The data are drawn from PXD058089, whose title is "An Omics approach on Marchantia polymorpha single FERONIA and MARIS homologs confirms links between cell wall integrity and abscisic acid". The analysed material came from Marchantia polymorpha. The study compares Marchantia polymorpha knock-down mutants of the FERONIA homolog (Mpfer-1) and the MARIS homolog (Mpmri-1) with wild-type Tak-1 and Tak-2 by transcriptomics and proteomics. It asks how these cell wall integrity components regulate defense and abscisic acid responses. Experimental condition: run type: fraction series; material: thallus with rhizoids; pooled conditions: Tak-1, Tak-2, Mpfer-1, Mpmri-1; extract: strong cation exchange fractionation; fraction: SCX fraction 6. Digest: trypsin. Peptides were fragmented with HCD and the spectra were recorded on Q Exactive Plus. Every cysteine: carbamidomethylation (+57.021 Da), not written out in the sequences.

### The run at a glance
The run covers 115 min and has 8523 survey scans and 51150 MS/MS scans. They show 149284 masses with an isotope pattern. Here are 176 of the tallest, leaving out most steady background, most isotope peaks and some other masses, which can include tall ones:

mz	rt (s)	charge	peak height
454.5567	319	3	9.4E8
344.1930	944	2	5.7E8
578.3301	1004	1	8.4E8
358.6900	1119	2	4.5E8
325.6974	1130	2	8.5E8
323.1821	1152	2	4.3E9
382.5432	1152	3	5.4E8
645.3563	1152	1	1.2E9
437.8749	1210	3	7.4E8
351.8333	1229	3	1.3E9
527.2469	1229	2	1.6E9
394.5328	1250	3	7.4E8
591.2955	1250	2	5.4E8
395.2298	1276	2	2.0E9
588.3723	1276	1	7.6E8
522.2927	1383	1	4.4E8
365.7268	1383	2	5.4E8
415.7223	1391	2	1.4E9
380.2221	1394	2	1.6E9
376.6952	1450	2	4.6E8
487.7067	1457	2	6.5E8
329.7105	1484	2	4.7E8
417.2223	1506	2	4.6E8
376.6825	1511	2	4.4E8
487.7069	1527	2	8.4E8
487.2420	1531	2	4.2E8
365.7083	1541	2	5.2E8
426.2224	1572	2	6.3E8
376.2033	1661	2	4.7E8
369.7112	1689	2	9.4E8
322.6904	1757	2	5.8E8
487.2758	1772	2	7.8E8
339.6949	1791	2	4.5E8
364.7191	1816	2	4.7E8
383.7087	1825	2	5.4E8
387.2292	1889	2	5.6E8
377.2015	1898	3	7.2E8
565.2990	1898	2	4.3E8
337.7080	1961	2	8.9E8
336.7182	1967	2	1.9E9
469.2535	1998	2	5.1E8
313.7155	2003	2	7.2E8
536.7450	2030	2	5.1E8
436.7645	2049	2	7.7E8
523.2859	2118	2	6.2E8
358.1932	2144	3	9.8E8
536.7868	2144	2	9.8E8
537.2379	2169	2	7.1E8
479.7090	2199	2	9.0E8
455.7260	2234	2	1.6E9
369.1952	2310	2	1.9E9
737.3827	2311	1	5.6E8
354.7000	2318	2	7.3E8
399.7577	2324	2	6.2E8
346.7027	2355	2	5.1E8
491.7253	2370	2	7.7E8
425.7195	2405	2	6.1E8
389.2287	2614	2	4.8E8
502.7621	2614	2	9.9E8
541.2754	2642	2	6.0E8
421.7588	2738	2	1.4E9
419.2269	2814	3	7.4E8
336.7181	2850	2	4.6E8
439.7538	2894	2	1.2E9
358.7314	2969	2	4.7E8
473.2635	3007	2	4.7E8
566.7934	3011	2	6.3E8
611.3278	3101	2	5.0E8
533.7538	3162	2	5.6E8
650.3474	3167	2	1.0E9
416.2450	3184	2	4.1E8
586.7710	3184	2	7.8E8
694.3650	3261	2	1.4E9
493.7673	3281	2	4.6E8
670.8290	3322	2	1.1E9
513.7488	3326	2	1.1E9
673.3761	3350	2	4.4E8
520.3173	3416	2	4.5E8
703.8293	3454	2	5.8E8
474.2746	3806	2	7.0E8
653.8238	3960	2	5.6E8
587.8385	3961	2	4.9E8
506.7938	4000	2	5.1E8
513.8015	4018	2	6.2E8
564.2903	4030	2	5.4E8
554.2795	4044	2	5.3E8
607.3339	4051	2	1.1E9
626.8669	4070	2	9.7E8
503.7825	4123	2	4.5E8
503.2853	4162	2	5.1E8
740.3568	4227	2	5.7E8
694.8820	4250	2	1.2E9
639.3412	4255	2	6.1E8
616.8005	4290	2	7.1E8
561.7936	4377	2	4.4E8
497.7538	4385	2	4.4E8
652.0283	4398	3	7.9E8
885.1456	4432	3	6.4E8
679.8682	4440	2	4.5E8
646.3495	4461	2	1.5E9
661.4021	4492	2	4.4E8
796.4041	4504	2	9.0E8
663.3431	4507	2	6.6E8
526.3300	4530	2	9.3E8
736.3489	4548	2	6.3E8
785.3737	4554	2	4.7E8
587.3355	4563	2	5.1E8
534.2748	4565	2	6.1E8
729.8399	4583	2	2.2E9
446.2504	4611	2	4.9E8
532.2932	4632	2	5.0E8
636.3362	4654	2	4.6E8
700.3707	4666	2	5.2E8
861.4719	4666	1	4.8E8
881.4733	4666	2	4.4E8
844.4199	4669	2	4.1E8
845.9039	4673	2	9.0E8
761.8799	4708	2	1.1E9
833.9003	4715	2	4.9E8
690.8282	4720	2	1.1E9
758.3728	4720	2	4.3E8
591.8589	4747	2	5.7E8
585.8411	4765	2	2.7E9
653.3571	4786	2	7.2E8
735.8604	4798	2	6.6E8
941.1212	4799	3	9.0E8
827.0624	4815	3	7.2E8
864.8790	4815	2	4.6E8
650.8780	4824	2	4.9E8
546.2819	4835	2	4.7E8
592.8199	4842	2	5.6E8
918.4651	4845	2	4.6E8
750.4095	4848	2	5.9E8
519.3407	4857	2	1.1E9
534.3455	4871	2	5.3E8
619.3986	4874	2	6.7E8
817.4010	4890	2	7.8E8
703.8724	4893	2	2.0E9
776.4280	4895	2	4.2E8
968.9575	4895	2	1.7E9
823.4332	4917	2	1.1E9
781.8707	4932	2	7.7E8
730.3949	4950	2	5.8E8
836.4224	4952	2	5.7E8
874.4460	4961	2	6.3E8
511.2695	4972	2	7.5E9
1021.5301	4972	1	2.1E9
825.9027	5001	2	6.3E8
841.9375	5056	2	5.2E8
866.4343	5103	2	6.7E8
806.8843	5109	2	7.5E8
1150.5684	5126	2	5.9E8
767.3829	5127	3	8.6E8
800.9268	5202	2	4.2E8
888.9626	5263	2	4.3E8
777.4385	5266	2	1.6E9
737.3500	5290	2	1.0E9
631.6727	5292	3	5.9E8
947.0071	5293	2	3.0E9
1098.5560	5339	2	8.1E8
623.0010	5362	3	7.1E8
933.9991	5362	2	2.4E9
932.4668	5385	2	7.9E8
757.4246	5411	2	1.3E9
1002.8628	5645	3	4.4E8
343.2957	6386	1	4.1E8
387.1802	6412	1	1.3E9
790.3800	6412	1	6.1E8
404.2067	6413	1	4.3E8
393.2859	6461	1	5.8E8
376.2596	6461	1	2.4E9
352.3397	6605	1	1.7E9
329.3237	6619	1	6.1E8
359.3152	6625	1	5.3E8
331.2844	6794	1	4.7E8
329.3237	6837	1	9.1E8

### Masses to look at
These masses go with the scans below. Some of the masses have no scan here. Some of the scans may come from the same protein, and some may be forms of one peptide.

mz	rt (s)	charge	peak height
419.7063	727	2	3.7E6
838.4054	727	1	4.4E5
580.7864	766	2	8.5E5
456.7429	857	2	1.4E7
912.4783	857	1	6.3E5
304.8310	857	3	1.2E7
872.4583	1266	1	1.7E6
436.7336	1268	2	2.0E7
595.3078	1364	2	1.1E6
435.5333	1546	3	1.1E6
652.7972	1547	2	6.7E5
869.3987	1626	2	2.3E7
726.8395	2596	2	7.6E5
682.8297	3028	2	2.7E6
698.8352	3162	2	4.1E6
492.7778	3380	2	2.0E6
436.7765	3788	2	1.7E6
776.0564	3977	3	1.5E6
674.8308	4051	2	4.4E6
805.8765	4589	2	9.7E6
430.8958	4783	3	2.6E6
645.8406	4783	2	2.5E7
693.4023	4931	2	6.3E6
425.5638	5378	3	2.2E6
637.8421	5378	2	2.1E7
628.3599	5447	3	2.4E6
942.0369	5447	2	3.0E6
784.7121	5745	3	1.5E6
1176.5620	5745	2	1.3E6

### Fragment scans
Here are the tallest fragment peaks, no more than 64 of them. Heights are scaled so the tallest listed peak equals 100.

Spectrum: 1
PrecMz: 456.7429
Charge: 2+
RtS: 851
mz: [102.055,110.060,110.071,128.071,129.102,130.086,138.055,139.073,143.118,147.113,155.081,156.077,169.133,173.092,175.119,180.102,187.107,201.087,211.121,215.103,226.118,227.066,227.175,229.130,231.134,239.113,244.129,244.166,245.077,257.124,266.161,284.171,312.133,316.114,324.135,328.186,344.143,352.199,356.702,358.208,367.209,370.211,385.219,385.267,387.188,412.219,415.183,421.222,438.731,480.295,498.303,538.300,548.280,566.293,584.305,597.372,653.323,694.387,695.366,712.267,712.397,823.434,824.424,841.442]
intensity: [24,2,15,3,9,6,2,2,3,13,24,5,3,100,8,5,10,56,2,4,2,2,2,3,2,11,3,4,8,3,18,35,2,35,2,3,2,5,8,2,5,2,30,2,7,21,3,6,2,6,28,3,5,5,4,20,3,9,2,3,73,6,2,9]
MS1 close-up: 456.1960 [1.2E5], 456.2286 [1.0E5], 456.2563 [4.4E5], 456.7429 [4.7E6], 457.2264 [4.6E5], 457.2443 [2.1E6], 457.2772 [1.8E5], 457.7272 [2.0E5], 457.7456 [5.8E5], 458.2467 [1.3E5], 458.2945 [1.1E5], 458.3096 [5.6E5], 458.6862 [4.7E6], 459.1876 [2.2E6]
What each peak is: y1 (147.113), y2 (284.171), y3 (385.219), y4 (498.303), y5 (597.372), y6 (712.397), y6++ (356.702), y7 (841.442), y7++ (421.222), b2 (201.087), b3 (316.114), b4 (415.183), y1-H2O (129.102), y1-NH3 (130.086), y2-H2O (266.161), y3-H2O (367.209), y4-H2O (480.295), y6-H2O (694.387), y6-NH3 (695.366), y7-H2O (823.434), y7-H2O++ (412.219), a2 (173.092), a4 (387.188), internal DV-CO (187.107), internal TH-CO (211.121), internal DV (215.103), internal ED-H2O (227.066), internal TH (239.113), internal ED (245.077), internal DVL (328.186), internal EDV (344.143), internal LTH (352.199), imm. E (102.055), imm. H (110.071)
Best candidate: AEDVLTHK
Confidence in the match: confident
Protein: non-specific serine/threonine protein kinase (AXG93_163s1400, A0A176VD59)

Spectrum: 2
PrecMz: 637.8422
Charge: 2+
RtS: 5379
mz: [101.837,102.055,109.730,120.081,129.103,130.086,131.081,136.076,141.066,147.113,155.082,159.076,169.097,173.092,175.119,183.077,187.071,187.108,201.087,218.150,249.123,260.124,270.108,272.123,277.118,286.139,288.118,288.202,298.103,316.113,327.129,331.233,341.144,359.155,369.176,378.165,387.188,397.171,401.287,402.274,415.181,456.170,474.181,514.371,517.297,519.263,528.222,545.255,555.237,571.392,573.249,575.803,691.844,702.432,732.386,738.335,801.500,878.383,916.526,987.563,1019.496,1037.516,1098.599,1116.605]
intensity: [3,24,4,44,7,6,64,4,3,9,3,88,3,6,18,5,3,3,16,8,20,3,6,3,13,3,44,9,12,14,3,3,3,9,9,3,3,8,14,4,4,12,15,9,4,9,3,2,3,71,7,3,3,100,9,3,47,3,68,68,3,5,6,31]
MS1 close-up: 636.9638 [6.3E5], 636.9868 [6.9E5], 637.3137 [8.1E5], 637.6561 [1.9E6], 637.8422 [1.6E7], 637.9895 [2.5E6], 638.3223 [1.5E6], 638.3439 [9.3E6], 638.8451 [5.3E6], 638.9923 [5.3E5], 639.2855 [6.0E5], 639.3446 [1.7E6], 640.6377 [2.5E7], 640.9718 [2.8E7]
What each peak is: y1 (175.119), y2 (288.202), y3 (401.287), y4 (514.371), y5 (571.392), y6 (702.432), y7 (801.500), y8 (916.526), y9 (987.563), y10 (1116.605), b2 (159.076), b3 (288.118), b4 (359.155), b5 (474.181), b6 (573.249), y10-H2O (1098.599), b2-H2O (141.066), b3-H2O (270.108), b4-H2O (341.144), b5-H2O (456.170), b6-H2O (555.237), a2 (131.081), a3 (260.124), a6 (545.255), internal AE-CO (173.092), internal AE-H2O (183.077), internal AD (187.071), internal AE (201.087), internal AEA (272.123), internal ADV (286.139), internal EAD-H2O (298.103), internal EAD (316.113), internal EADV (415.181), imm. E (102.055)
Best candidate: SAEADVMGLLLR
Confidence in the match: confident
Protein: ATP-dependent Clp protease proteolytic subunit (AXG93_154s1140, A0A176VID4)

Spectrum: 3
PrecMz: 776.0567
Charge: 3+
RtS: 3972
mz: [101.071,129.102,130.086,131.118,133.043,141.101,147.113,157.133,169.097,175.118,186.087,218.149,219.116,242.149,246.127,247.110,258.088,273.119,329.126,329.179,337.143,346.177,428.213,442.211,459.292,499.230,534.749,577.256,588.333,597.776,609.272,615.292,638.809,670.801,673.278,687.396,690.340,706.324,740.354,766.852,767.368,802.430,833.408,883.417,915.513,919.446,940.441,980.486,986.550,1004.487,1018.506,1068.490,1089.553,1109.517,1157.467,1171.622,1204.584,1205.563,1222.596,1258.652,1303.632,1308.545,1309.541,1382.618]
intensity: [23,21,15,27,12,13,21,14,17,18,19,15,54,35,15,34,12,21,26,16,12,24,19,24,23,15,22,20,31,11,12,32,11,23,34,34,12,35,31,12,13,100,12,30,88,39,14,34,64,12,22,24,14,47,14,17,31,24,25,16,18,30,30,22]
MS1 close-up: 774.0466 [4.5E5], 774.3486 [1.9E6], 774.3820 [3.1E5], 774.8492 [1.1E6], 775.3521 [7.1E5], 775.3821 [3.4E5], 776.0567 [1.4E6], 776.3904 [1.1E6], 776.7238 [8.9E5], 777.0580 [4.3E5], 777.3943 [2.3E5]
What each peak is: y1 (147.113), y2 (218.149), y4 (459.292), y5 (588.333), y6 (687.396), y7 (802.430), y8 (915.513), y9 (986.550), y11 (1171.622), y12 (1258.652), b5 (673.278), b5++ (337.143), b7 (883.417), b7++ (442.211), b8 (940.441), b9++ (499.230), b10 (1068.490), b10++ (534.749), b13++ (670.801), b14++ (706.324), y1-H2O (129.102), y1-NH3 (130.086), y3-NH3 (329.179), b12-H2O++ (597.776), internal GQ (186.087), internal IQ (242.149), internal SGQ (273.119), internal QAID (428.213), imm. Q (101.071)
Best candidate: IM[Oxidation]M[Oxidation]HQPLGGASGQAIDVEIQAK
Confidence in the match: confident
Protein: ATP-dependent Clp protease proteolytic subunit (AXG93_154s1140, A0A176VID4)

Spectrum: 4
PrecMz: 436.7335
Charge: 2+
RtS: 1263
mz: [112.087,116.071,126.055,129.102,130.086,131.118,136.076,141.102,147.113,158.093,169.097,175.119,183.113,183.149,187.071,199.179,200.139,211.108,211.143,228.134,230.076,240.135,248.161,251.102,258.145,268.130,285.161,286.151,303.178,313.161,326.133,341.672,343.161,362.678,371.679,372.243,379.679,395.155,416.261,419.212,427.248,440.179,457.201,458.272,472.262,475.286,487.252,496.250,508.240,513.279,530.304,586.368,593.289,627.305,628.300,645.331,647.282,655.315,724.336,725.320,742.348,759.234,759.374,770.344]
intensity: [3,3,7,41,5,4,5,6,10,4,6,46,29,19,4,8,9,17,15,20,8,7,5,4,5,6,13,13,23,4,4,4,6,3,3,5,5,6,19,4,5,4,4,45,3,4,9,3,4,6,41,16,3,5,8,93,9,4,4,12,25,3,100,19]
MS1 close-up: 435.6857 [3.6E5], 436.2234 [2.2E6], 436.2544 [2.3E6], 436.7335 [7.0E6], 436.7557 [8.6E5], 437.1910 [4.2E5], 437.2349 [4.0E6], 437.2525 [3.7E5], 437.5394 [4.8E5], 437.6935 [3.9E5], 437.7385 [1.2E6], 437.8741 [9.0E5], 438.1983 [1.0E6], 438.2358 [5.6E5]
What each peak is: y1 (175.119), y2 (303.178), y3 (416.261), y4 (530.304), y5 (645.331), y6 (759.374), b2 (228.134), b3 (343.161), b4 (457.201), y1-NH3 (158.093), y2-NH3 (286.151), y4-NH3 (513.279), y5-NH3 (628.300), y6-NH3 (742.348), y6-NH3++ (371.679), b2-NH3 (211.108), b3-NH3 (326.133), b4-NH3 (440.179), a2 (200.139), internal ND (230.076), imm. R-NH3 (112.087)
Best candidate: LNDNLQR
Confidence in the match: confident
Protein: non-specific serine/threonine protein kinase (AXG93_163s1400, A0A176VD59)

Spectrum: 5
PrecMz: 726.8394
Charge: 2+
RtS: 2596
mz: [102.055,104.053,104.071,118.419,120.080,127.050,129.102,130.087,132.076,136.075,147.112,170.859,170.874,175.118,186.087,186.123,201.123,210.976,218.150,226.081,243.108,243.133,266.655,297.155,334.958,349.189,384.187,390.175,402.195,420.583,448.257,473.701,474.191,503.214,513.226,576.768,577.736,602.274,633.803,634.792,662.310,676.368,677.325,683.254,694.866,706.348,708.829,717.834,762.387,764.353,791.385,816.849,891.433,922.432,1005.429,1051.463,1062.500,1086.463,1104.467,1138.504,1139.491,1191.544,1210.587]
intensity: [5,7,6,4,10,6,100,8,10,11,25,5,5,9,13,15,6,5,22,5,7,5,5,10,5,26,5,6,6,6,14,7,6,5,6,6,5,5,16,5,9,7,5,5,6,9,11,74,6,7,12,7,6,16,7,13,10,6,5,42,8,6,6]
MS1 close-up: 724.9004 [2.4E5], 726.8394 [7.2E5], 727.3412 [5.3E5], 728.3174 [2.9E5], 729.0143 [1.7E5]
What each peak is: y1 (147.112), y2 (218.150), y3 (349.189), y4 (448.257), y6 (676.368), y7 (791.385), y8 (922.432), y9 (1051.463), y10 (1138.504), y11++ (633.803), y12++ (662.310), b4 (402.195), b9 (1005.429), b9++ (503.214), b10 (1104.467), y1-H2O (129.102), y1-NH3 (130.087), y2-NH3 (201.123), b3-H2O (297.155), b4-H2O (384.187), b5-H2O (513.226), b10-H2O (1086.463), a1 (102.055), p-H2O++ (717.834), internal GK (186.123), imm. M (104.053)
Best candidate: EGKSEMDEVVMAK
Confidence in the match: confident
Protein: PH domain-containing protein (AXG93_829s1100, A0A176W255)

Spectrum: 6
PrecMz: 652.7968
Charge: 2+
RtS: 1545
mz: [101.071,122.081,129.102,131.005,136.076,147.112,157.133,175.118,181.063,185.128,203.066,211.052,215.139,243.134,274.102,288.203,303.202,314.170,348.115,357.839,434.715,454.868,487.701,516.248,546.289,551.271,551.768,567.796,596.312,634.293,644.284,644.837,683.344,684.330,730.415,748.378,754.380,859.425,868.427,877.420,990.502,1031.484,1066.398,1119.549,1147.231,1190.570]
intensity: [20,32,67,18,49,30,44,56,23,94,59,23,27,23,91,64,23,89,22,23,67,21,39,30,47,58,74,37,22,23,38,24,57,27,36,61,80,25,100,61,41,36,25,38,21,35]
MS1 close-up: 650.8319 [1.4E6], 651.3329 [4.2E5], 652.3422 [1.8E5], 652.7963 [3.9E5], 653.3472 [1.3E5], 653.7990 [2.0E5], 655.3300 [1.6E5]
What each peak is: y1 (175.118), y2 (288.203), y4 (546.289), y5 (683.344), y6 (754.380), y7 (868.427), y7++ (434.715), y8 (1031.484), y8++ (516.248), y9++ (551.768), b2 (203.066), b3 (274.102), p-NH3++ (644.284), internal EI-CO (215.139), internal EI (243.134), imm. Y (136.076)
Best candidate: SDAYNAHEEIR
Confidence in the match: confident
Protein: Uncharacterized protein (AXG93_593s1040, A0A176WP54)

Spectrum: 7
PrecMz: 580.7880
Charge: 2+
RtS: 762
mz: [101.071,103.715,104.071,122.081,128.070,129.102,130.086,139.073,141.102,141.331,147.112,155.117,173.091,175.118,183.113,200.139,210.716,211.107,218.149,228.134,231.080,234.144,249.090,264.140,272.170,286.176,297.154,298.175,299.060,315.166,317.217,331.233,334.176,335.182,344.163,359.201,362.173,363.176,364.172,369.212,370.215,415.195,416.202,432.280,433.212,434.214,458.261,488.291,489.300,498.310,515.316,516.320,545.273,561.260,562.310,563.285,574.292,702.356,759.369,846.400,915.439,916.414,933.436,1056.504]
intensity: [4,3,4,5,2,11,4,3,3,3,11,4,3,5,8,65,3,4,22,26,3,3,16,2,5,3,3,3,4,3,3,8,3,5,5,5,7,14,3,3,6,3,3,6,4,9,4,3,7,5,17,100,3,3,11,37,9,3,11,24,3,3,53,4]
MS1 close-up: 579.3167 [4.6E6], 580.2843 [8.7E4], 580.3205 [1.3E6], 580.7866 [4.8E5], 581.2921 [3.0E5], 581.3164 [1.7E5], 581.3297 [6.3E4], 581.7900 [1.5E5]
What each peak is: y1 (175.118), y2 (272.170), y3 (359.201), y5 (574.292), y6 (702.356), y7 (759.369), y8 (846.400), y9 (933.436), b2 (228.134), b3 (315.166), y8-NH3++ (415.195), y9-NH3 (916.414), b2-NH3 (211.107), b3-H2O (297.154), a2 (200.139), imm. Q (101.071)
Best candidate: NLSSGQSQSPR
Confidence in the match: confident
Protein: Uncharacterized protein (AXG93_593s1040, A0A176WP54)

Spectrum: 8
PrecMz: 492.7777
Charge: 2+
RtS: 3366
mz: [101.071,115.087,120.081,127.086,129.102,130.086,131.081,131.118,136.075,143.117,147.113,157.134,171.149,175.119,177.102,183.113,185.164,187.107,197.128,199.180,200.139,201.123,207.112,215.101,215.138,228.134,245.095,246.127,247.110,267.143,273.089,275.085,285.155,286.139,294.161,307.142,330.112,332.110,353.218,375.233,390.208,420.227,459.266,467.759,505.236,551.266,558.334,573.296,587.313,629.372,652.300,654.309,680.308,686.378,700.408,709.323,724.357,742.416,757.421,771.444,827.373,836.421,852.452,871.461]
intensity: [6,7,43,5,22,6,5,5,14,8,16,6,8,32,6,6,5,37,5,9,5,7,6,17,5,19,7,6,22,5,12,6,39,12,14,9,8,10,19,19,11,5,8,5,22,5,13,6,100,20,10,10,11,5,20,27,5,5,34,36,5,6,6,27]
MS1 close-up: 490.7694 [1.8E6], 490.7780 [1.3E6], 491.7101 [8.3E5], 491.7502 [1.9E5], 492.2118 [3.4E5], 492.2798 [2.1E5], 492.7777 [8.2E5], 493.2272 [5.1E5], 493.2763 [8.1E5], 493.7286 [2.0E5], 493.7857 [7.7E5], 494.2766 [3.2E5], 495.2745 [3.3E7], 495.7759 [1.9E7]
What each peak is: y1 (175.119), y3 (375.233), y5 (587.313), y5++ (294.161), y7 (757.421), y8 (871.461), b2 (228.134), b3 (285.155), b3-H2O (267.143), a2 (200.139)
Best candidate: INGLPDSIR
Confidence in the match: probable
Protein: Uncharacterized protein (AXG93_593s1040, A0A176WP54)

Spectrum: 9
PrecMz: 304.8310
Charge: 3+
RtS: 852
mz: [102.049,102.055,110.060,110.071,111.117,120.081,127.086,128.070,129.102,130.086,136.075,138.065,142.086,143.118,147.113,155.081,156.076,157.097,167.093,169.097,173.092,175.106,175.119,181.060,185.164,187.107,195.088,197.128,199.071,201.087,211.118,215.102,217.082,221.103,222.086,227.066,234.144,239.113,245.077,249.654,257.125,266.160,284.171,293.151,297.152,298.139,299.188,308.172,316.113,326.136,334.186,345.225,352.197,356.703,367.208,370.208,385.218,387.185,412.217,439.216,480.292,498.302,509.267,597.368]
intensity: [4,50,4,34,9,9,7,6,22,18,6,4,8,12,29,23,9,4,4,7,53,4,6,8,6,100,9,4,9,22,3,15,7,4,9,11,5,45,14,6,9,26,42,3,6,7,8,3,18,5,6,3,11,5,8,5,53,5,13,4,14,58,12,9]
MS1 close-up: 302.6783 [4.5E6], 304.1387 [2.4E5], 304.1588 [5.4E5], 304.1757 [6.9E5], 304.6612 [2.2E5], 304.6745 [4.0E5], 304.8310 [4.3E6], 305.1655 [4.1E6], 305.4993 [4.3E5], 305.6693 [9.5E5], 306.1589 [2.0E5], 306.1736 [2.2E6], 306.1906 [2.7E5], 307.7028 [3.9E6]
The same neutral mass as scan 1, at another charge and at about the same time. Recurring here: scan 1's b2, b3, y1, y2, y3, y4, y5 and y6++.
What each peak is: y1 (147.113), y2 (284.171), y3 (385.218), y4 (498.302), y4++ (249.654), y5 (597.368), y5++ (299.188), y6++ (356.703), b2 (201.087), b3 (316.113), y1-H2O (129.102), y1-NH3 (130.086), y2-H2O (266.160), y3-H2O (367.208), y4-H2O (480.292), y7-H2O++ (412.217), a2 (173.092), internal DV-CO (187.107), internal TH-CO (211.118), internal DV (215.102), internal ED-CO (217.082), internal TH-H2O (221.103), internal ED-H2O (227.066), internal TH (239.113), internal ED (245.077), internal LTH-H2O (334.186), internal LTH (352.197), imm. E (102.055), imm. H (110.071)
Best candidate: AEDVLTHK
Confidence in the match: confident
Protein: non-specific serine/threonine protein kinase (AXG93_163s1400, A0A176VD59)

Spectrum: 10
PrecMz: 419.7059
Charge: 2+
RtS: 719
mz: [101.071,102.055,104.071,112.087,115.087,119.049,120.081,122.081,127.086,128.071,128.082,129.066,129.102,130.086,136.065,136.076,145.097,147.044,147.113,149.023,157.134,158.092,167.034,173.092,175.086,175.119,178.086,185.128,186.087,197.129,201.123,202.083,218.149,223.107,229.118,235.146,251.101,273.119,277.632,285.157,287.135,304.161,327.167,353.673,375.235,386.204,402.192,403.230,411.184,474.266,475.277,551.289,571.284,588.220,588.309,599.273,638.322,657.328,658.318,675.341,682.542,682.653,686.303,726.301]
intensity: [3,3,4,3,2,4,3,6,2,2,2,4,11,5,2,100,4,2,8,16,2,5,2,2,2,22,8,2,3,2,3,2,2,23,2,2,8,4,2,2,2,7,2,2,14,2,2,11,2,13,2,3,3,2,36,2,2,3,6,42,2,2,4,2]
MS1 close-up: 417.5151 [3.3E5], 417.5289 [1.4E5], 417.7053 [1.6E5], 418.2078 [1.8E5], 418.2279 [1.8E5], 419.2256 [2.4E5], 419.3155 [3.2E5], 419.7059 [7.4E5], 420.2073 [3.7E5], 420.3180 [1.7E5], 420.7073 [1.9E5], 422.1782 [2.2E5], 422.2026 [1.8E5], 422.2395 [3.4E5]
What each peak is: y1 (175.119), y2 (304.161), y3 (403.230), y4 (474.266), y5 (588.309), y6 (675.341), b2 (251.101), y1-NH3 (158.092), y2-NH3 (287.135), y3-NH3 (386.204), y5-NH3 (571.284), y6-H2O (657.328), y6-NH3 (658.318), a2 (223.107), internal NA (186.087), internal VE-CO (201.123), internal SN (202.083), internal VE (229.118), internal SNA (273.119), internal NAV (285.157), imm. E (102.055), imm. R-NH3 (112.087), imm. Y (136.076)
Best candidate: YSNAVER
Confidence in the match: confident
Protein: PH domain-containing protein (AXG93_829s1100, A0A176W255)

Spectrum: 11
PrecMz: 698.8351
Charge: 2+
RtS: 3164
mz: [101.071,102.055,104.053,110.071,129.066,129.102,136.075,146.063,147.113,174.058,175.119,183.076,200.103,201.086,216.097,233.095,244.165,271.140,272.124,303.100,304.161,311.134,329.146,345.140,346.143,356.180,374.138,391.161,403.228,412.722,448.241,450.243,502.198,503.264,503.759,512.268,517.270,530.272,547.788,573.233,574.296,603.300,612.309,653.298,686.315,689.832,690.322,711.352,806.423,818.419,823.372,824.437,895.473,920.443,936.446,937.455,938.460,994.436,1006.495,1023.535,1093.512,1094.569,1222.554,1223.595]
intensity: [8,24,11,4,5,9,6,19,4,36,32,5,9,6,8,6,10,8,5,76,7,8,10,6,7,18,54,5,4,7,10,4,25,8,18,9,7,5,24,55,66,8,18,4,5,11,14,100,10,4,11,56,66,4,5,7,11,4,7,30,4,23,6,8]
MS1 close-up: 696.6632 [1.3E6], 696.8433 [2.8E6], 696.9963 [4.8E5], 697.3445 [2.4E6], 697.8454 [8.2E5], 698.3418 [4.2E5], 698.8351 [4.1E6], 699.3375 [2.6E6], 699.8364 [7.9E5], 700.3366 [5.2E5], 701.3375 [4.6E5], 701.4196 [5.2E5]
What each peak is: y1 (175.119), y2 (304.161), y3 (403.228), y4 (517.270), y5 (574.296), y6 (711.352), y6++ (356.180), y7 (824.437), y7++ (412.722), y8 (895.473), y8++ (448.241), y9 (1023.535), y9++ (512.268), y10 (1094.569), y10++ (547.788), y11++ (612.309), b1 (174.058), b2 (303.100), b3 (374.138), b4 (502.198), b5 (573.233), b6 (686.315), b7 (823.372), b9 (994.436), b10 (1093.512), b11 (1222.554), y7-H2O (806.423), y9-H2O++ (503.264), y9-NH3++ (503.759), y11-H2O++ (603.300), a1 (146.063), a3 (346.143), p-H2O++ (689.832), p-NH3++ (690.322), internal EA-H2O (183.076), internal AQ (200.103), internal EA (201.086), internal AQA (271.140), internal EAQ-H2O (311.134), internal EAQ (329.146), internal QALH (450.243), imm. Q (101.071), imm. E (102.055), imm. M (104.053), imm. H (110.071)
Best candidate: [Acetyl]-MEAQALHGNVER
Confidence in the match: confident
Protein: FAM86 N-terminal domain-containing protein (AXG93_154s1240, A0A176VIE4)

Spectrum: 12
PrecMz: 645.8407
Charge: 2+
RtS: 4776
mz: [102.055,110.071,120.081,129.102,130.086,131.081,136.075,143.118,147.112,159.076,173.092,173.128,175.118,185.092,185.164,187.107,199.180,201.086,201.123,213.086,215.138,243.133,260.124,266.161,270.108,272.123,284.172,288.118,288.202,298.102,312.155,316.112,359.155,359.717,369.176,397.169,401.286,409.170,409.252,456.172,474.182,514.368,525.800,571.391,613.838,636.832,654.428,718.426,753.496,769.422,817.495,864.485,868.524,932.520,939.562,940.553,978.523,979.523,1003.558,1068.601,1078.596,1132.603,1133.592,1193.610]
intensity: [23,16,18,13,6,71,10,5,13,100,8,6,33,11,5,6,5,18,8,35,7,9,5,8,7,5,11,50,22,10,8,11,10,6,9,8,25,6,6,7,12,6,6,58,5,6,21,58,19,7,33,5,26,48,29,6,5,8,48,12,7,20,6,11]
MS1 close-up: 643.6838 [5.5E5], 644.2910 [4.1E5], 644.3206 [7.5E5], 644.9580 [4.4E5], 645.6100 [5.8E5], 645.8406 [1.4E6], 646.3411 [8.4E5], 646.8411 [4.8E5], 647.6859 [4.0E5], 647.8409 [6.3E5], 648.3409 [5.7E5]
Relative to scan 2, the neutral mass is about 16.00 Da heavier. Shared peaks include scan 2's b3, b4, b5, y1, y2, y3, y4 and y5. Moved by the same mass: that scan's y6 to 718.426, y7 to 817.495, y8 to 932.520, y9 to 1003.558, y10 to 1132.603.
What each peak is: y1 (175.118), y2 (288.202), y3 (401.286), y4 (514.368), y5 (571.391), y6 (718.426), y6++ (359.717), y7 (817.495), y7++ (409.252), y8 (932.520), y9 (1003.558), y10 (1132.603), b2 (159.076), b3 (288.118), b4 (359.155), b5 (474.182), y6-CH4SO (654.428), y7-CH4SO (753.496), y8-CH4SO (868.524), y9-CH4SO (939.562), y10-CH4SO (1068.601), b3-H2O (270.108), b5-H2O (456.172), a2 (131.081), a3 (260.124), p-CH4SO++ (613.838), p-H2O++ (636.832), internal AE-CO (173.092), internal AE (201.086), internal AEA (272.123), internal EAD-H2O (298.102), internal EAD (316.112), imm. E (102.055)
Best candidate: SAEADVM[Oxidation]GLLLR
Confidence in the match: confident
Protein: ATP-dependent Clp protease proteolytic subunit (AXG93_154s1140, A0A176VID4)

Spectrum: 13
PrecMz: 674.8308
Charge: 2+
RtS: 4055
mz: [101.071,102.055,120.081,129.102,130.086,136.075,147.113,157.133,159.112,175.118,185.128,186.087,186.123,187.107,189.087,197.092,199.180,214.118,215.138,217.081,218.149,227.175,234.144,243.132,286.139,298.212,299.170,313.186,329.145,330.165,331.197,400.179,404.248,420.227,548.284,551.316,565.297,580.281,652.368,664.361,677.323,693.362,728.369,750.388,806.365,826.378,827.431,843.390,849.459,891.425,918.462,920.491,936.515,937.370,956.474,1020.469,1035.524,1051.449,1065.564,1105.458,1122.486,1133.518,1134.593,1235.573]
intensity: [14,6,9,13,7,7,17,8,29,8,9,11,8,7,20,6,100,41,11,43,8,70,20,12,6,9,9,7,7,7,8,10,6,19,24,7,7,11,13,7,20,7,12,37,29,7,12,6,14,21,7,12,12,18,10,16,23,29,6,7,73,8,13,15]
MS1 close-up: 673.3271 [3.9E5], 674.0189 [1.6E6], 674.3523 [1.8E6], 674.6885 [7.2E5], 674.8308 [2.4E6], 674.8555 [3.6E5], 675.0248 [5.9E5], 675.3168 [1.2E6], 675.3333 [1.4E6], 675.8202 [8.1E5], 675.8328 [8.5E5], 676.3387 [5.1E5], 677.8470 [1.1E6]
What each peak is: y1 (147.113), y2 (234.144), y3 (420.227), y5 (548.284), y6 (677.323), y7 (806.365), y9 (1051.449), y10 (1122.486), y11 (1235.573), b2 (227.175), b3 (298.212), y1-H2O (129.102), y1-NH3 (130.086), y10-NH3 (1105.458), a2 (199.180), internal LA-CO (157.133), internal LA (185.128), internal AN (186.087), internal LAN (299.170), imm. E (102.055)
Best candidate: ILANMEEGAWSK
Confidence in the match: confident
Protein: non-specific serine/threonine protein kinase (AXG93_163s1400, A0A176VD59)
Apparently also in the isolation window: VNVDAVGLGQYGR/2 at m/z 674.35, with y1 (175.118), b2 (214.118), b3 (313.186), y5 (580.281), y6 (693.362), y7 (750.388), y8 (849.459), y9 (920.491), y10 (1035.524), y11 (1134.593)

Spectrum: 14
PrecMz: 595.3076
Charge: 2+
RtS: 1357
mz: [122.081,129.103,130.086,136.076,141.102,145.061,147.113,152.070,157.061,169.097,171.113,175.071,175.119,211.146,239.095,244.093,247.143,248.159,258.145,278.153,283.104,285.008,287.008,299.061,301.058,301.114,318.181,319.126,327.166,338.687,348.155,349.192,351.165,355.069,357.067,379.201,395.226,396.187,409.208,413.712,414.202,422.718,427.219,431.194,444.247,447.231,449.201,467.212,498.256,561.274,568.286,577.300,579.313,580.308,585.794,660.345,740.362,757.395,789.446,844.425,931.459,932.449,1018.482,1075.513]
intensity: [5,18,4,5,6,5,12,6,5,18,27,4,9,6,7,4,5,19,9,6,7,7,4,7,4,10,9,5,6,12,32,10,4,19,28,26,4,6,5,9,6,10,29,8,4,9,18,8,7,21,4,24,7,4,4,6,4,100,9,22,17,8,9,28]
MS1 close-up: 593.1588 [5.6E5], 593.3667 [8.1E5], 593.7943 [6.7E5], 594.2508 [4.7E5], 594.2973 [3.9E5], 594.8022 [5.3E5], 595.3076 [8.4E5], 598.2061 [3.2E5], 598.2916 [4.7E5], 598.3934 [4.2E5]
What each peak is: y1 (175.119), y4 (447.231), y5 (561.274), y6 (660.345), y7 (757.395), y7++ (379.201), y8 (844.425), y8++ (422.718), y9 (931.459), y10 (1018.482), y11 (1075.513), b2 (171.113), b3 (258.145), y7-NH3 (740.362), y8-H2O++ (413.712), b4-H2O (327.166), b5-H2O (414.202), p-H2O++ (585.794), internal GS (145.061), internal SS-H2O (157.061), internal SS (175.071), internal GSSS (319.126)
Best candidate: IGSSSPVNGNTR at M+1
Confidence in the match: probable
Protein: Uncharacterized protein (AXG93_593s1040, A0A176WP54)

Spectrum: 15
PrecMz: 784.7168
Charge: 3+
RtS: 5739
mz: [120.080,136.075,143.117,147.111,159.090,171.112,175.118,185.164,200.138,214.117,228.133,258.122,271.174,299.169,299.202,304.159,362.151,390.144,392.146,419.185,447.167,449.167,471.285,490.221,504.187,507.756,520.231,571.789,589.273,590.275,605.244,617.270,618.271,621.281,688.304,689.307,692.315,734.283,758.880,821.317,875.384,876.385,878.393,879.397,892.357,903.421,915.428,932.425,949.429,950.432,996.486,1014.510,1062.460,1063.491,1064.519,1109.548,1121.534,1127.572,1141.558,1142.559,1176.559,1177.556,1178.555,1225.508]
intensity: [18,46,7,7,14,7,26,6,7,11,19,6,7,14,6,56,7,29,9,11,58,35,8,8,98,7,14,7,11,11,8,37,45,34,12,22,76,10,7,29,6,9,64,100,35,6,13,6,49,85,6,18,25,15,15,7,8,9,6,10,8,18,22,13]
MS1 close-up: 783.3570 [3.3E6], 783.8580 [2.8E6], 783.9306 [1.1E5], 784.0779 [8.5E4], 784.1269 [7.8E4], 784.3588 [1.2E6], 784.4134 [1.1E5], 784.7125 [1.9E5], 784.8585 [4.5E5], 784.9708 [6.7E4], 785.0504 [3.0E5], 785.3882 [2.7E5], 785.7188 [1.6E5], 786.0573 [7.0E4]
What each peak is: y1 (175.118), y4 (490.221), y5 (605.244), y6 (734.283), y7 (821.317), y8 (892.357), y10 (1062.460), y11 (1225.508), b10 (915.428), b11 (1014.510), b12 (1127.572), b11-H2O (996.486), a2 (171.112), imm. Y (136.075)
Best candidate: TPSGTSIVGDVLYGIASEDEEGR
Confidence in the match: probable
Protein: PH domain-containing protein (AXG93_829s1100, A0A176W255)

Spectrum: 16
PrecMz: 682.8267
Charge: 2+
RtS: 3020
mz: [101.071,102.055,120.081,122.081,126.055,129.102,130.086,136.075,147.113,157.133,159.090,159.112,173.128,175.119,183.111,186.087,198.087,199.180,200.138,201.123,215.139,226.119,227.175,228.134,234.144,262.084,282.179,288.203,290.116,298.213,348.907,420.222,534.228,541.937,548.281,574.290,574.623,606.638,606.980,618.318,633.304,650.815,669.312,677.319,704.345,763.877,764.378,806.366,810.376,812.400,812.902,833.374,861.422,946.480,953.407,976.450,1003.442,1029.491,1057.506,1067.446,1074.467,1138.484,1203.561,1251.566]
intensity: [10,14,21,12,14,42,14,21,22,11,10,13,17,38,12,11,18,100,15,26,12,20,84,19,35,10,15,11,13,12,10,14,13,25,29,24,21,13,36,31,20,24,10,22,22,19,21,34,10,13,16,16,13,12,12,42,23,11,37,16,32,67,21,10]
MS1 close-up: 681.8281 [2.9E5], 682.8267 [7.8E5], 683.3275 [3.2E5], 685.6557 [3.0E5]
Compared with scan 13, the neutral mass is about 15.99 Da heavier. Shared peaks include scan 13's b2, b3, y1, y2, y3, y5, y6 and y7. Shifted by that mass: that scan's y9 to 1067.446, y10 to 1138.484, y11 to 1251.566.
What each peak is: y1 (147.113), y2 (234.144), y3 (420.222), y5 (548.281), y6 (677.319), y7 (806.366), y8 (953.407), y9 (1067.446), y9++ (534.228), y10 (1138.484), y11 (1251.566), b2 (227.175), b3 (298.213), y1-H2O (129.102), y1-NH3 (130.086), y9-CH4SO (1003.442), a2 (199.180), imm. E (102.055), imm. W (159.090)
Best candidate: ILANM[Oxidation]EEGAWSK
Confidence in the match: confident
Protein: non-specific serine/threonine protein kinase (AXG93_163s1400, A0A176VD59)

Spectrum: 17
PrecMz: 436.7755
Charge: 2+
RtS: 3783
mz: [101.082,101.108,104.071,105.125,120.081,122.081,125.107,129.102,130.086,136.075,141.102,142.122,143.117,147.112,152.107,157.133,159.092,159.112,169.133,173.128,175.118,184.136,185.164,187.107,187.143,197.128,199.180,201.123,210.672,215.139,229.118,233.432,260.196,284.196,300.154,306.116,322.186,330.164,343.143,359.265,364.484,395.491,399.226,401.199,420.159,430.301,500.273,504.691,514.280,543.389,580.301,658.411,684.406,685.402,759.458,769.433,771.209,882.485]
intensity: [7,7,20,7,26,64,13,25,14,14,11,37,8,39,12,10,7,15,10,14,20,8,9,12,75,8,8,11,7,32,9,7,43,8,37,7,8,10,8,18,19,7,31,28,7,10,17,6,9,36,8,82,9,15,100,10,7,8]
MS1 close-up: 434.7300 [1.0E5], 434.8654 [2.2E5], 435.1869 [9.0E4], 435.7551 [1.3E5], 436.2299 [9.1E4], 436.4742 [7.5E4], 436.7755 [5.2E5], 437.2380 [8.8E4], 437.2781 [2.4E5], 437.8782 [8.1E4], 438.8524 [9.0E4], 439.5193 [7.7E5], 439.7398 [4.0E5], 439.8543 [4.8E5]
What each peak is: y1 (147.112), y2 (260.196), y3 (359.265), y4 (430.301), y5 (543.389), y6 (658.411), y7 (759.458), b2 (215.139), b3 (330.164), b5 (514.280), y1-H2O (129.102), y1-NH3 (130.086), b2-H2O (197.128), a2 (187.143), internal DL-CO (201.123), internal DL (229.118), internal LAV (284.196), internal DLA (300.154), internal TDLA (401.199), imm. K (101.108)
Best candidate: LTDLAVLK
Confidence in the match: confident
Protein: a variant or close relative of Uncharacterized protein (AXG93_593s1040, A0A176WP54)

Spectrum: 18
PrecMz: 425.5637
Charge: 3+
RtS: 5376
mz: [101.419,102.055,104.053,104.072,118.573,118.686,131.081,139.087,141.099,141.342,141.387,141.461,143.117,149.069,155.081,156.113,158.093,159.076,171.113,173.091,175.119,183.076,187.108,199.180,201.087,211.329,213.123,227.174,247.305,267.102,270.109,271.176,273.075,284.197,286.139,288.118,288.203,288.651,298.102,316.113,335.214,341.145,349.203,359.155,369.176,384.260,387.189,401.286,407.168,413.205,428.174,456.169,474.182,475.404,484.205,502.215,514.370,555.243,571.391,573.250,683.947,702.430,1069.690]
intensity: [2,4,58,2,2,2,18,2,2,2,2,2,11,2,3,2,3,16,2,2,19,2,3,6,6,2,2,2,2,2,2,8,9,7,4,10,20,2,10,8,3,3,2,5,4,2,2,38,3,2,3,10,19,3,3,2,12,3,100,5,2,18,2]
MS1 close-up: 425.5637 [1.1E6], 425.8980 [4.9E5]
Same neutral mass as scan 2, in a different charge state and at about the same time. Shared peaks include that scan's b5, b6, y1, y2, y3, y4, y5 and y6.
What each peak is: y1 (175.119), y2 (288.203), y3 (401.286), y4 (514.370), y5 (571.391), y6 (702.430), b2 (159.076), b3 (288.118), b4 (359.155), b5 (474.182), b6 (573.250), y1-NH3 (158.093), y2-NH3 (271.176), y3-NH3 (384.260), b3-H2O (270.109), b4-H2O (341.145), b5-H2O (456.169), b6-H2O (555.243), a2 (131.081), internal GL-CO (143.117), internal GL (171.113), internal AE-CO (173.091), internal AE-H2O (183.076), internal LL-CO (199.180), internal AE (201.087), internal LL (227.174), internal GLL (284.197), internal ADV (286.139), internal EAD-H2O (298.102), internal EAD (316.113), imm. E (102.055), imm. M (104.053)
Best candidate: SAEADVMGLLLR
Confidence in the match: confident
Protein: ATP-dependent Clp protease proteolytic subunit (AXG93_154s1140, A0A176VID4)

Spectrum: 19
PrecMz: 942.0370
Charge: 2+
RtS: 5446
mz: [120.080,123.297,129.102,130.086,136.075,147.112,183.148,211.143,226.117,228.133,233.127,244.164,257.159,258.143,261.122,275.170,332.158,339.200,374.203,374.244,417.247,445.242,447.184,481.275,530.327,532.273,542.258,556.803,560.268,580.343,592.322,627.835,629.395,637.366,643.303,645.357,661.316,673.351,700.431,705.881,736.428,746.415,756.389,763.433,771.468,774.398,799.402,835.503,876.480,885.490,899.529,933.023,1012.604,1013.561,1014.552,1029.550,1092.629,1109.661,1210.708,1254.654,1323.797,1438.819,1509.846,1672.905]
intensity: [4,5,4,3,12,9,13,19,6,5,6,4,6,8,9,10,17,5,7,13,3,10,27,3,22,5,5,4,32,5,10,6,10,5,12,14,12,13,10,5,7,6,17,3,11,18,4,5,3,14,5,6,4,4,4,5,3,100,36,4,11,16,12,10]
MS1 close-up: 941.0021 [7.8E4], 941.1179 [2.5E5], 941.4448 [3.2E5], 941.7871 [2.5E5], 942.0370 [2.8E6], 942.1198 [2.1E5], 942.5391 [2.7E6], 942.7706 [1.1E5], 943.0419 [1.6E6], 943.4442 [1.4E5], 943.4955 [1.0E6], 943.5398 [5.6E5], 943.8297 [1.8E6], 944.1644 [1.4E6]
What each peak is: y1 (147.112), y2 (275.170), y5 (530.327), y6 (629.395), y7 (700.431), y8 (771.468), y9 (899.529), y10 (1012.604), y11 (1109.661), y12 (1210.708), y13 (1323.797), y14 (1438.819), y16 (1672.905), y17++ (885.490), b2 (211.143), b3 (374.203), b4 (445.242), b5 (560.268), b6 (673.351), b7 (774.398), b12 (1254.654), y1-H2O (129.102), y1-NH3 (130.086), y2-H2O (257.159), y2-NH3 (258.143), y11-NH3 (1092.629), y17-H2O++ (876.480), b5-H2O (542.258), b7-H2O (756.389), a2 (183.148), a4 (417.247), a5 (532.273), a6 (645.357), p-H2O++ (933.023), internal VQ (228.133), internal PY-CO (233.127), internal PY (261.122), internal PYA (332.158), internal PLQ (339.200), internal PYAD (447.184), internal PLQAA (481.275), internal PLQAAV (580.343), internal PYADLT (661.316), imm. Y (136.075)
Best candidate: LPYADLTPLQAAVGVVQK
Confidence in the match: confident
Protein: non-specific serine/threonine protein kinase (AXG93_163s1400, A0A176VD59)

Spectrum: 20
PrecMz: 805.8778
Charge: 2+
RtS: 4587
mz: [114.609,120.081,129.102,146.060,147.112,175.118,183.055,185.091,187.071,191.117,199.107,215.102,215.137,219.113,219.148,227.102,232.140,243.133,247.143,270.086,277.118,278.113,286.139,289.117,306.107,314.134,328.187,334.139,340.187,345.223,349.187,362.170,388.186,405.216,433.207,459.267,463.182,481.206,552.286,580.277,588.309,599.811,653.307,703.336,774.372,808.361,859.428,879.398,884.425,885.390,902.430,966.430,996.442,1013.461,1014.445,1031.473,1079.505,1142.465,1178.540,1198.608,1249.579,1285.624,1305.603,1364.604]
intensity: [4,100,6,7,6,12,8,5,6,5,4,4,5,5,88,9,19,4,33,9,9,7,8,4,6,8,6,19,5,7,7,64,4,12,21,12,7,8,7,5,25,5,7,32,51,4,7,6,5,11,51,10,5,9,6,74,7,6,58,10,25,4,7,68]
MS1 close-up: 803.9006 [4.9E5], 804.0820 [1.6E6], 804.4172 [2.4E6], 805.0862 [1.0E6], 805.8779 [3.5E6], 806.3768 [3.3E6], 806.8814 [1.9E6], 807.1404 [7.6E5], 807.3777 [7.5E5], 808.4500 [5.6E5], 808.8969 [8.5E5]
What each peak is: y1 (175.118), y2 (232.140), y3 (345.223), y4 (459.267), y5 (588.309), y6 (703.336), y7 (774.372), y8 (902.430), y9 (1031.473), y10 (1178.540), y11 (1249.579), y12 (1364.604), b2 (247.143), b3 (362.170), b4 (433.207), b5 (580.277), y8-H2O (884.425), y9-H2O (1013.461), y9-NH3 (1014.445), a2 (219.148), internal DA (187.071), internal AF-CO (191.117), internal VD (215.102), internal AF (219.113), internal FE (277.118), internal VDA (286.139), internal DAF (334.139), internal DAFE (463.182), imm. F (120.081)
Best candidate: FVDAFEQADENLGR
Confidence in the match: confident
Protein: PH domain-containing protein (AXG93_829s1100, A0A176W255)

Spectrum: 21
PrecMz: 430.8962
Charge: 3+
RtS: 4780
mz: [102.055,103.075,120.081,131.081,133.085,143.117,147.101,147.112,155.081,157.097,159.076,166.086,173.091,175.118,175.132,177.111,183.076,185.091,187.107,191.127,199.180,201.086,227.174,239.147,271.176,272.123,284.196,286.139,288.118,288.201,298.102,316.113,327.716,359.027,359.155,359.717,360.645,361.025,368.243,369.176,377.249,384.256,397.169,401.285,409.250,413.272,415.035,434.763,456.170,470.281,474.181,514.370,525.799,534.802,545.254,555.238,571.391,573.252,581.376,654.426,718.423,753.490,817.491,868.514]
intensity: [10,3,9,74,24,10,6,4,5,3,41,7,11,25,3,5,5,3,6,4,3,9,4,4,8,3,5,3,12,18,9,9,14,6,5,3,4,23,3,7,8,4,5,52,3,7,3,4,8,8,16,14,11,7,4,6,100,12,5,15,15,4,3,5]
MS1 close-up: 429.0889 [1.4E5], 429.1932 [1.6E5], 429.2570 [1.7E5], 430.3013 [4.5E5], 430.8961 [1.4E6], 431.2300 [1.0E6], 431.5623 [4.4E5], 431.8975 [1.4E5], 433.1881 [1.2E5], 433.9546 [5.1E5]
Same neutral mass as scan 12, at another charge and at about the same time. The peaks in common include scan 12's y2, y3, y4, y5, y6, y6++, y7 and y7++.
What each peak is: y1 (175.118), y2 (288.201), y3 (401.285), y4 (514.370), y5 (571.391), y6 (718.423), y6++ (359.717), y7 (817.491), y7++ (409.250), b2 (159.076), b3 (288.118), b4 (359.155), b5 (474.181), b6 (573.252), y2-NH3 (271.176), y3-NH3 (384.256), y6-CH4SO (654.426), y6-CH4SO++ (327.716), y7-CH4SO++ (377.249), b5-H2O (456.170), b6-H2O (555.238), a2 (131.081), a6 (545.254), internal AE-CO (173.091), internal AE-H2O (183.076), internal LL-CO (199.180), internal AE (201.086), internal LL (227.174), internal AEA (272.123), internal GLL (284.196), internal ADV (286.139), internal EAD-H2O (298.102), internal EAD (316.113), imm. E (102.055)
Best candidate: SAEADVM[Oxidation]GLLLR
Confidence in the match: confident
Protein: ATP-dependent Clp protease proteolytic subunit (AXG93_154s1140, A0A176VID4)

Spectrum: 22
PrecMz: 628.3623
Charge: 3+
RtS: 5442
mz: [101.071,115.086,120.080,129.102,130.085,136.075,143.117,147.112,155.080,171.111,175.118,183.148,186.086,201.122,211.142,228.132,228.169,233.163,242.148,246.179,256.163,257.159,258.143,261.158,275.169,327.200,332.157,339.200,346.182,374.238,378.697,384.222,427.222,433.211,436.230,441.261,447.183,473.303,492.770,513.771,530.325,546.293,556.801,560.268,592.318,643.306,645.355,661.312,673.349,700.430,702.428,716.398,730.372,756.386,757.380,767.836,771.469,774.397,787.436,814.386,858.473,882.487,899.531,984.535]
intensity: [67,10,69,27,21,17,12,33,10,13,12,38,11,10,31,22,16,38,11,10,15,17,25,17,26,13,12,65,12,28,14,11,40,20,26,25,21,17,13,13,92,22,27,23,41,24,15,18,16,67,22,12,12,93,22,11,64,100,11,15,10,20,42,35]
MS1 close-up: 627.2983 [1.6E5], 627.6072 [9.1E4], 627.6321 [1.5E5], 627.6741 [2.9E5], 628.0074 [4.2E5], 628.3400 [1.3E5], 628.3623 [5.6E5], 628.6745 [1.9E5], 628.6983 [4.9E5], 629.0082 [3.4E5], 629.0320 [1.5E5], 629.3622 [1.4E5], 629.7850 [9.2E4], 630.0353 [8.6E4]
The same neutral mass as scan 19, in a different charge state and at about the same time. The peaks in common include scan 19's b6, b7, y1, y2, y5, y7, y8 and y9.
What each peak is: y1 (147.112), y2 (275.169), y3 (374.238), y4 (473.303), y5 (530.325), y7 (700.430), y8 (771.469), y9 (899.531), b2 (211.142), b5 (560.268), b6 (673.349), b7 (774.397), b9 (984.535), y1-H2O (129.102), y1-NH3 (130.085), y2-H2O (257.159), y2-NH3 (258.143), y9-NH3 (882.487), b7-H2O (756.386), a2 (183.148), a6 (645.355), internal VQ (228.132), internal VGV (256.163), internal VVQ (327.200), internal PYA (332.157), internal PLQ (339.200), internal LQAA (384.222), internal PYAD (447.183), internal PYADLT (661.312), imm. Q (101.071), imm. Y (136.075)
Best candidate: LPYADLTPLQAAVGVVQK
Confidence in the match: confident
Protein: non-specific serine/threonine protein kinase (AXG93_163s1400, A0A176VD59)
Apparently also in the isolation window: VAAAIADSDIVAAAVLSGNR/3 at m/z 628.68, with b2 (171.111), y1 (175.118), b3 (242.148), y3 (346.182), y4 (433.211), y5 (546.293), y7 (716.398), y8 (787.436), b9 (814.386), y9 (858.473)

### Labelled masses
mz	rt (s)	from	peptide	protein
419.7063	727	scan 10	YSNAVER	PH domain-containing protein (A0A176W255)
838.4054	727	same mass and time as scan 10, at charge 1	YSNAVER	PH domain-containing protein (A0A176W255)
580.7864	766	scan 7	NLSSGQSQSPR	Uncharacterized protein (A0A176WP54)
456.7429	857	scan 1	AEDVLTHK	non-specific serine/threonine protein kinase (A0A176VD59)
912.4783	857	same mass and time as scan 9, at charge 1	AEDVLTHK	non-specific serine/threonine protein kinase (A0A176VD59)
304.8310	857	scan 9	AEDVLTHK	non-specific serine/threonine protein kinase (A0A176VD59)
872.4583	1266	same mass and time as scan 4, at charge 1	LNDNLQR	non-specific serine/threonine protein kinase (A0A176VD59)
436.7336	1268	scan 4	LNDNLQR	non-specific serine/threonine protein kinase (A0A176VD59)
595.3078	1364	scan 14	IGSSSPVNGNTR at M+1	Uncharacterized protein (A0A176WP54)
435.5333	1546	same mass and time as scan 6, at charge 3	SDAYNAHEEIR	Uncharacterized protein (A0A176WP54)
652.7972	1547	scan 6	SDAYNAHEEIR	Uncharacterized protein (A0A176WP54)
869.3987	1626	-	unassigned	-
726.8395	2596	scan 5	EGKSEMDEVVMAK	PH domain-containing protein (A0A176W255)
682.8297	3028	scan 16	ILANM[Oxidation]EEGAWSK	non-specific serine/threonine protein kinase (A0A176VD59)
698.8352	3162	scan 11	[Acetyl]-MEAQALHGNVER	FAM86 N-terminal domain-containing protein (A0A176VIE4)
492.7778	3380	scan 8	INGLPDSIR	Uncharacterized protein (A0A176WP54)
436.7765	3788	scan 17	LTDLAVLK	a variant or close relative of Uncharacterized protein (A0A176WP54)
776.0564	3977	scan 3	IM[Oxidation]M[Oxidation]HQPLGGASGQAIDVEIQAK	ATP-dependent Clp protease proteolytic subunit (A0A176VID4)
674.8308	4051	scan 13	ILANMEEGAWSK	non-specific serine/threonine protein kinase (A0A176VD59)
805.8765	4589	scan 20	FVDAFEQADENLGR	PH domain-containing protein (A0A176W255)
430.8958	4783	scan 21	SAEADVM[Oxidation]GLLLR	ATP-dependent Clp protease proteolytic subunit (A0A176VID4)
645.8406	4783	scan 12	SAEADVM[Oxidation]GLLLR	ATP-dependent Clp protease proteolytic subunit (A0A176VID4)
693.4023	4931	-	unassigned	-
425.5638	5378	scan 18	SAEADVMGLLLR	ATP-dependent Clp protease proteolytic subunit (A0A176VID4)
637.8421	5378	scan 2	SAEADVMGLLLR	ATP-dependent Clp protease proteolytic subunit (A0A176VID4)
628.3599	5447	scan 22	LPYADLTPLQAAVGVVQK	non-specific serine/threonine protein kinase (A0A176VD59)
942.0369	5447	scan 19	LPYADLTPLQAAVGVVQK	non-specific serine/threonine protein kinase (A0A176VD59)
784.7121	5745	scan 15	TPSGTSIVGDVLYGIASEDEEGR	PH domain-containing protein (A0A176W255)
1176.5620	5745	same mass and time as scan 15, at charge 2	TPSGTSIVGDVLYGIASEDEEGR	PH domain-containing protein (A0A176W255)

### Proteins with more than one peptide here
- Scans 1, 4, 9, 13, 16, 19 and 22: 4 peptides of non-specific serine/threonine protein kinase (AXG93_163s1400, A0A176VD59). These scans cover residues 78-85, 264-275, 351-357 and 510-527 of its 600 residues.
- Scans 2, 3, 12, 18 and 21: 2 peptides of ATP-dependent Clp protease proteolytic subunit (AXG93_154s1140, A0A176VID4). These scans cover residues 103-114 and 208-229 of its 320 residues.
- Scans 5, 10, 15 and 20: 4 peptides of PH domain-containing protein (AXG93_829s1100, A0A176W255). These scans cover residues 49-62, 85-97, 196-218 and 231-237 of its 602 residues.
- Scans 6, 7, 8, 14 and 17: 5 peptides of Uncharacterized protein (AXG93_593s1040, A0A176WP54) or of its close relatives.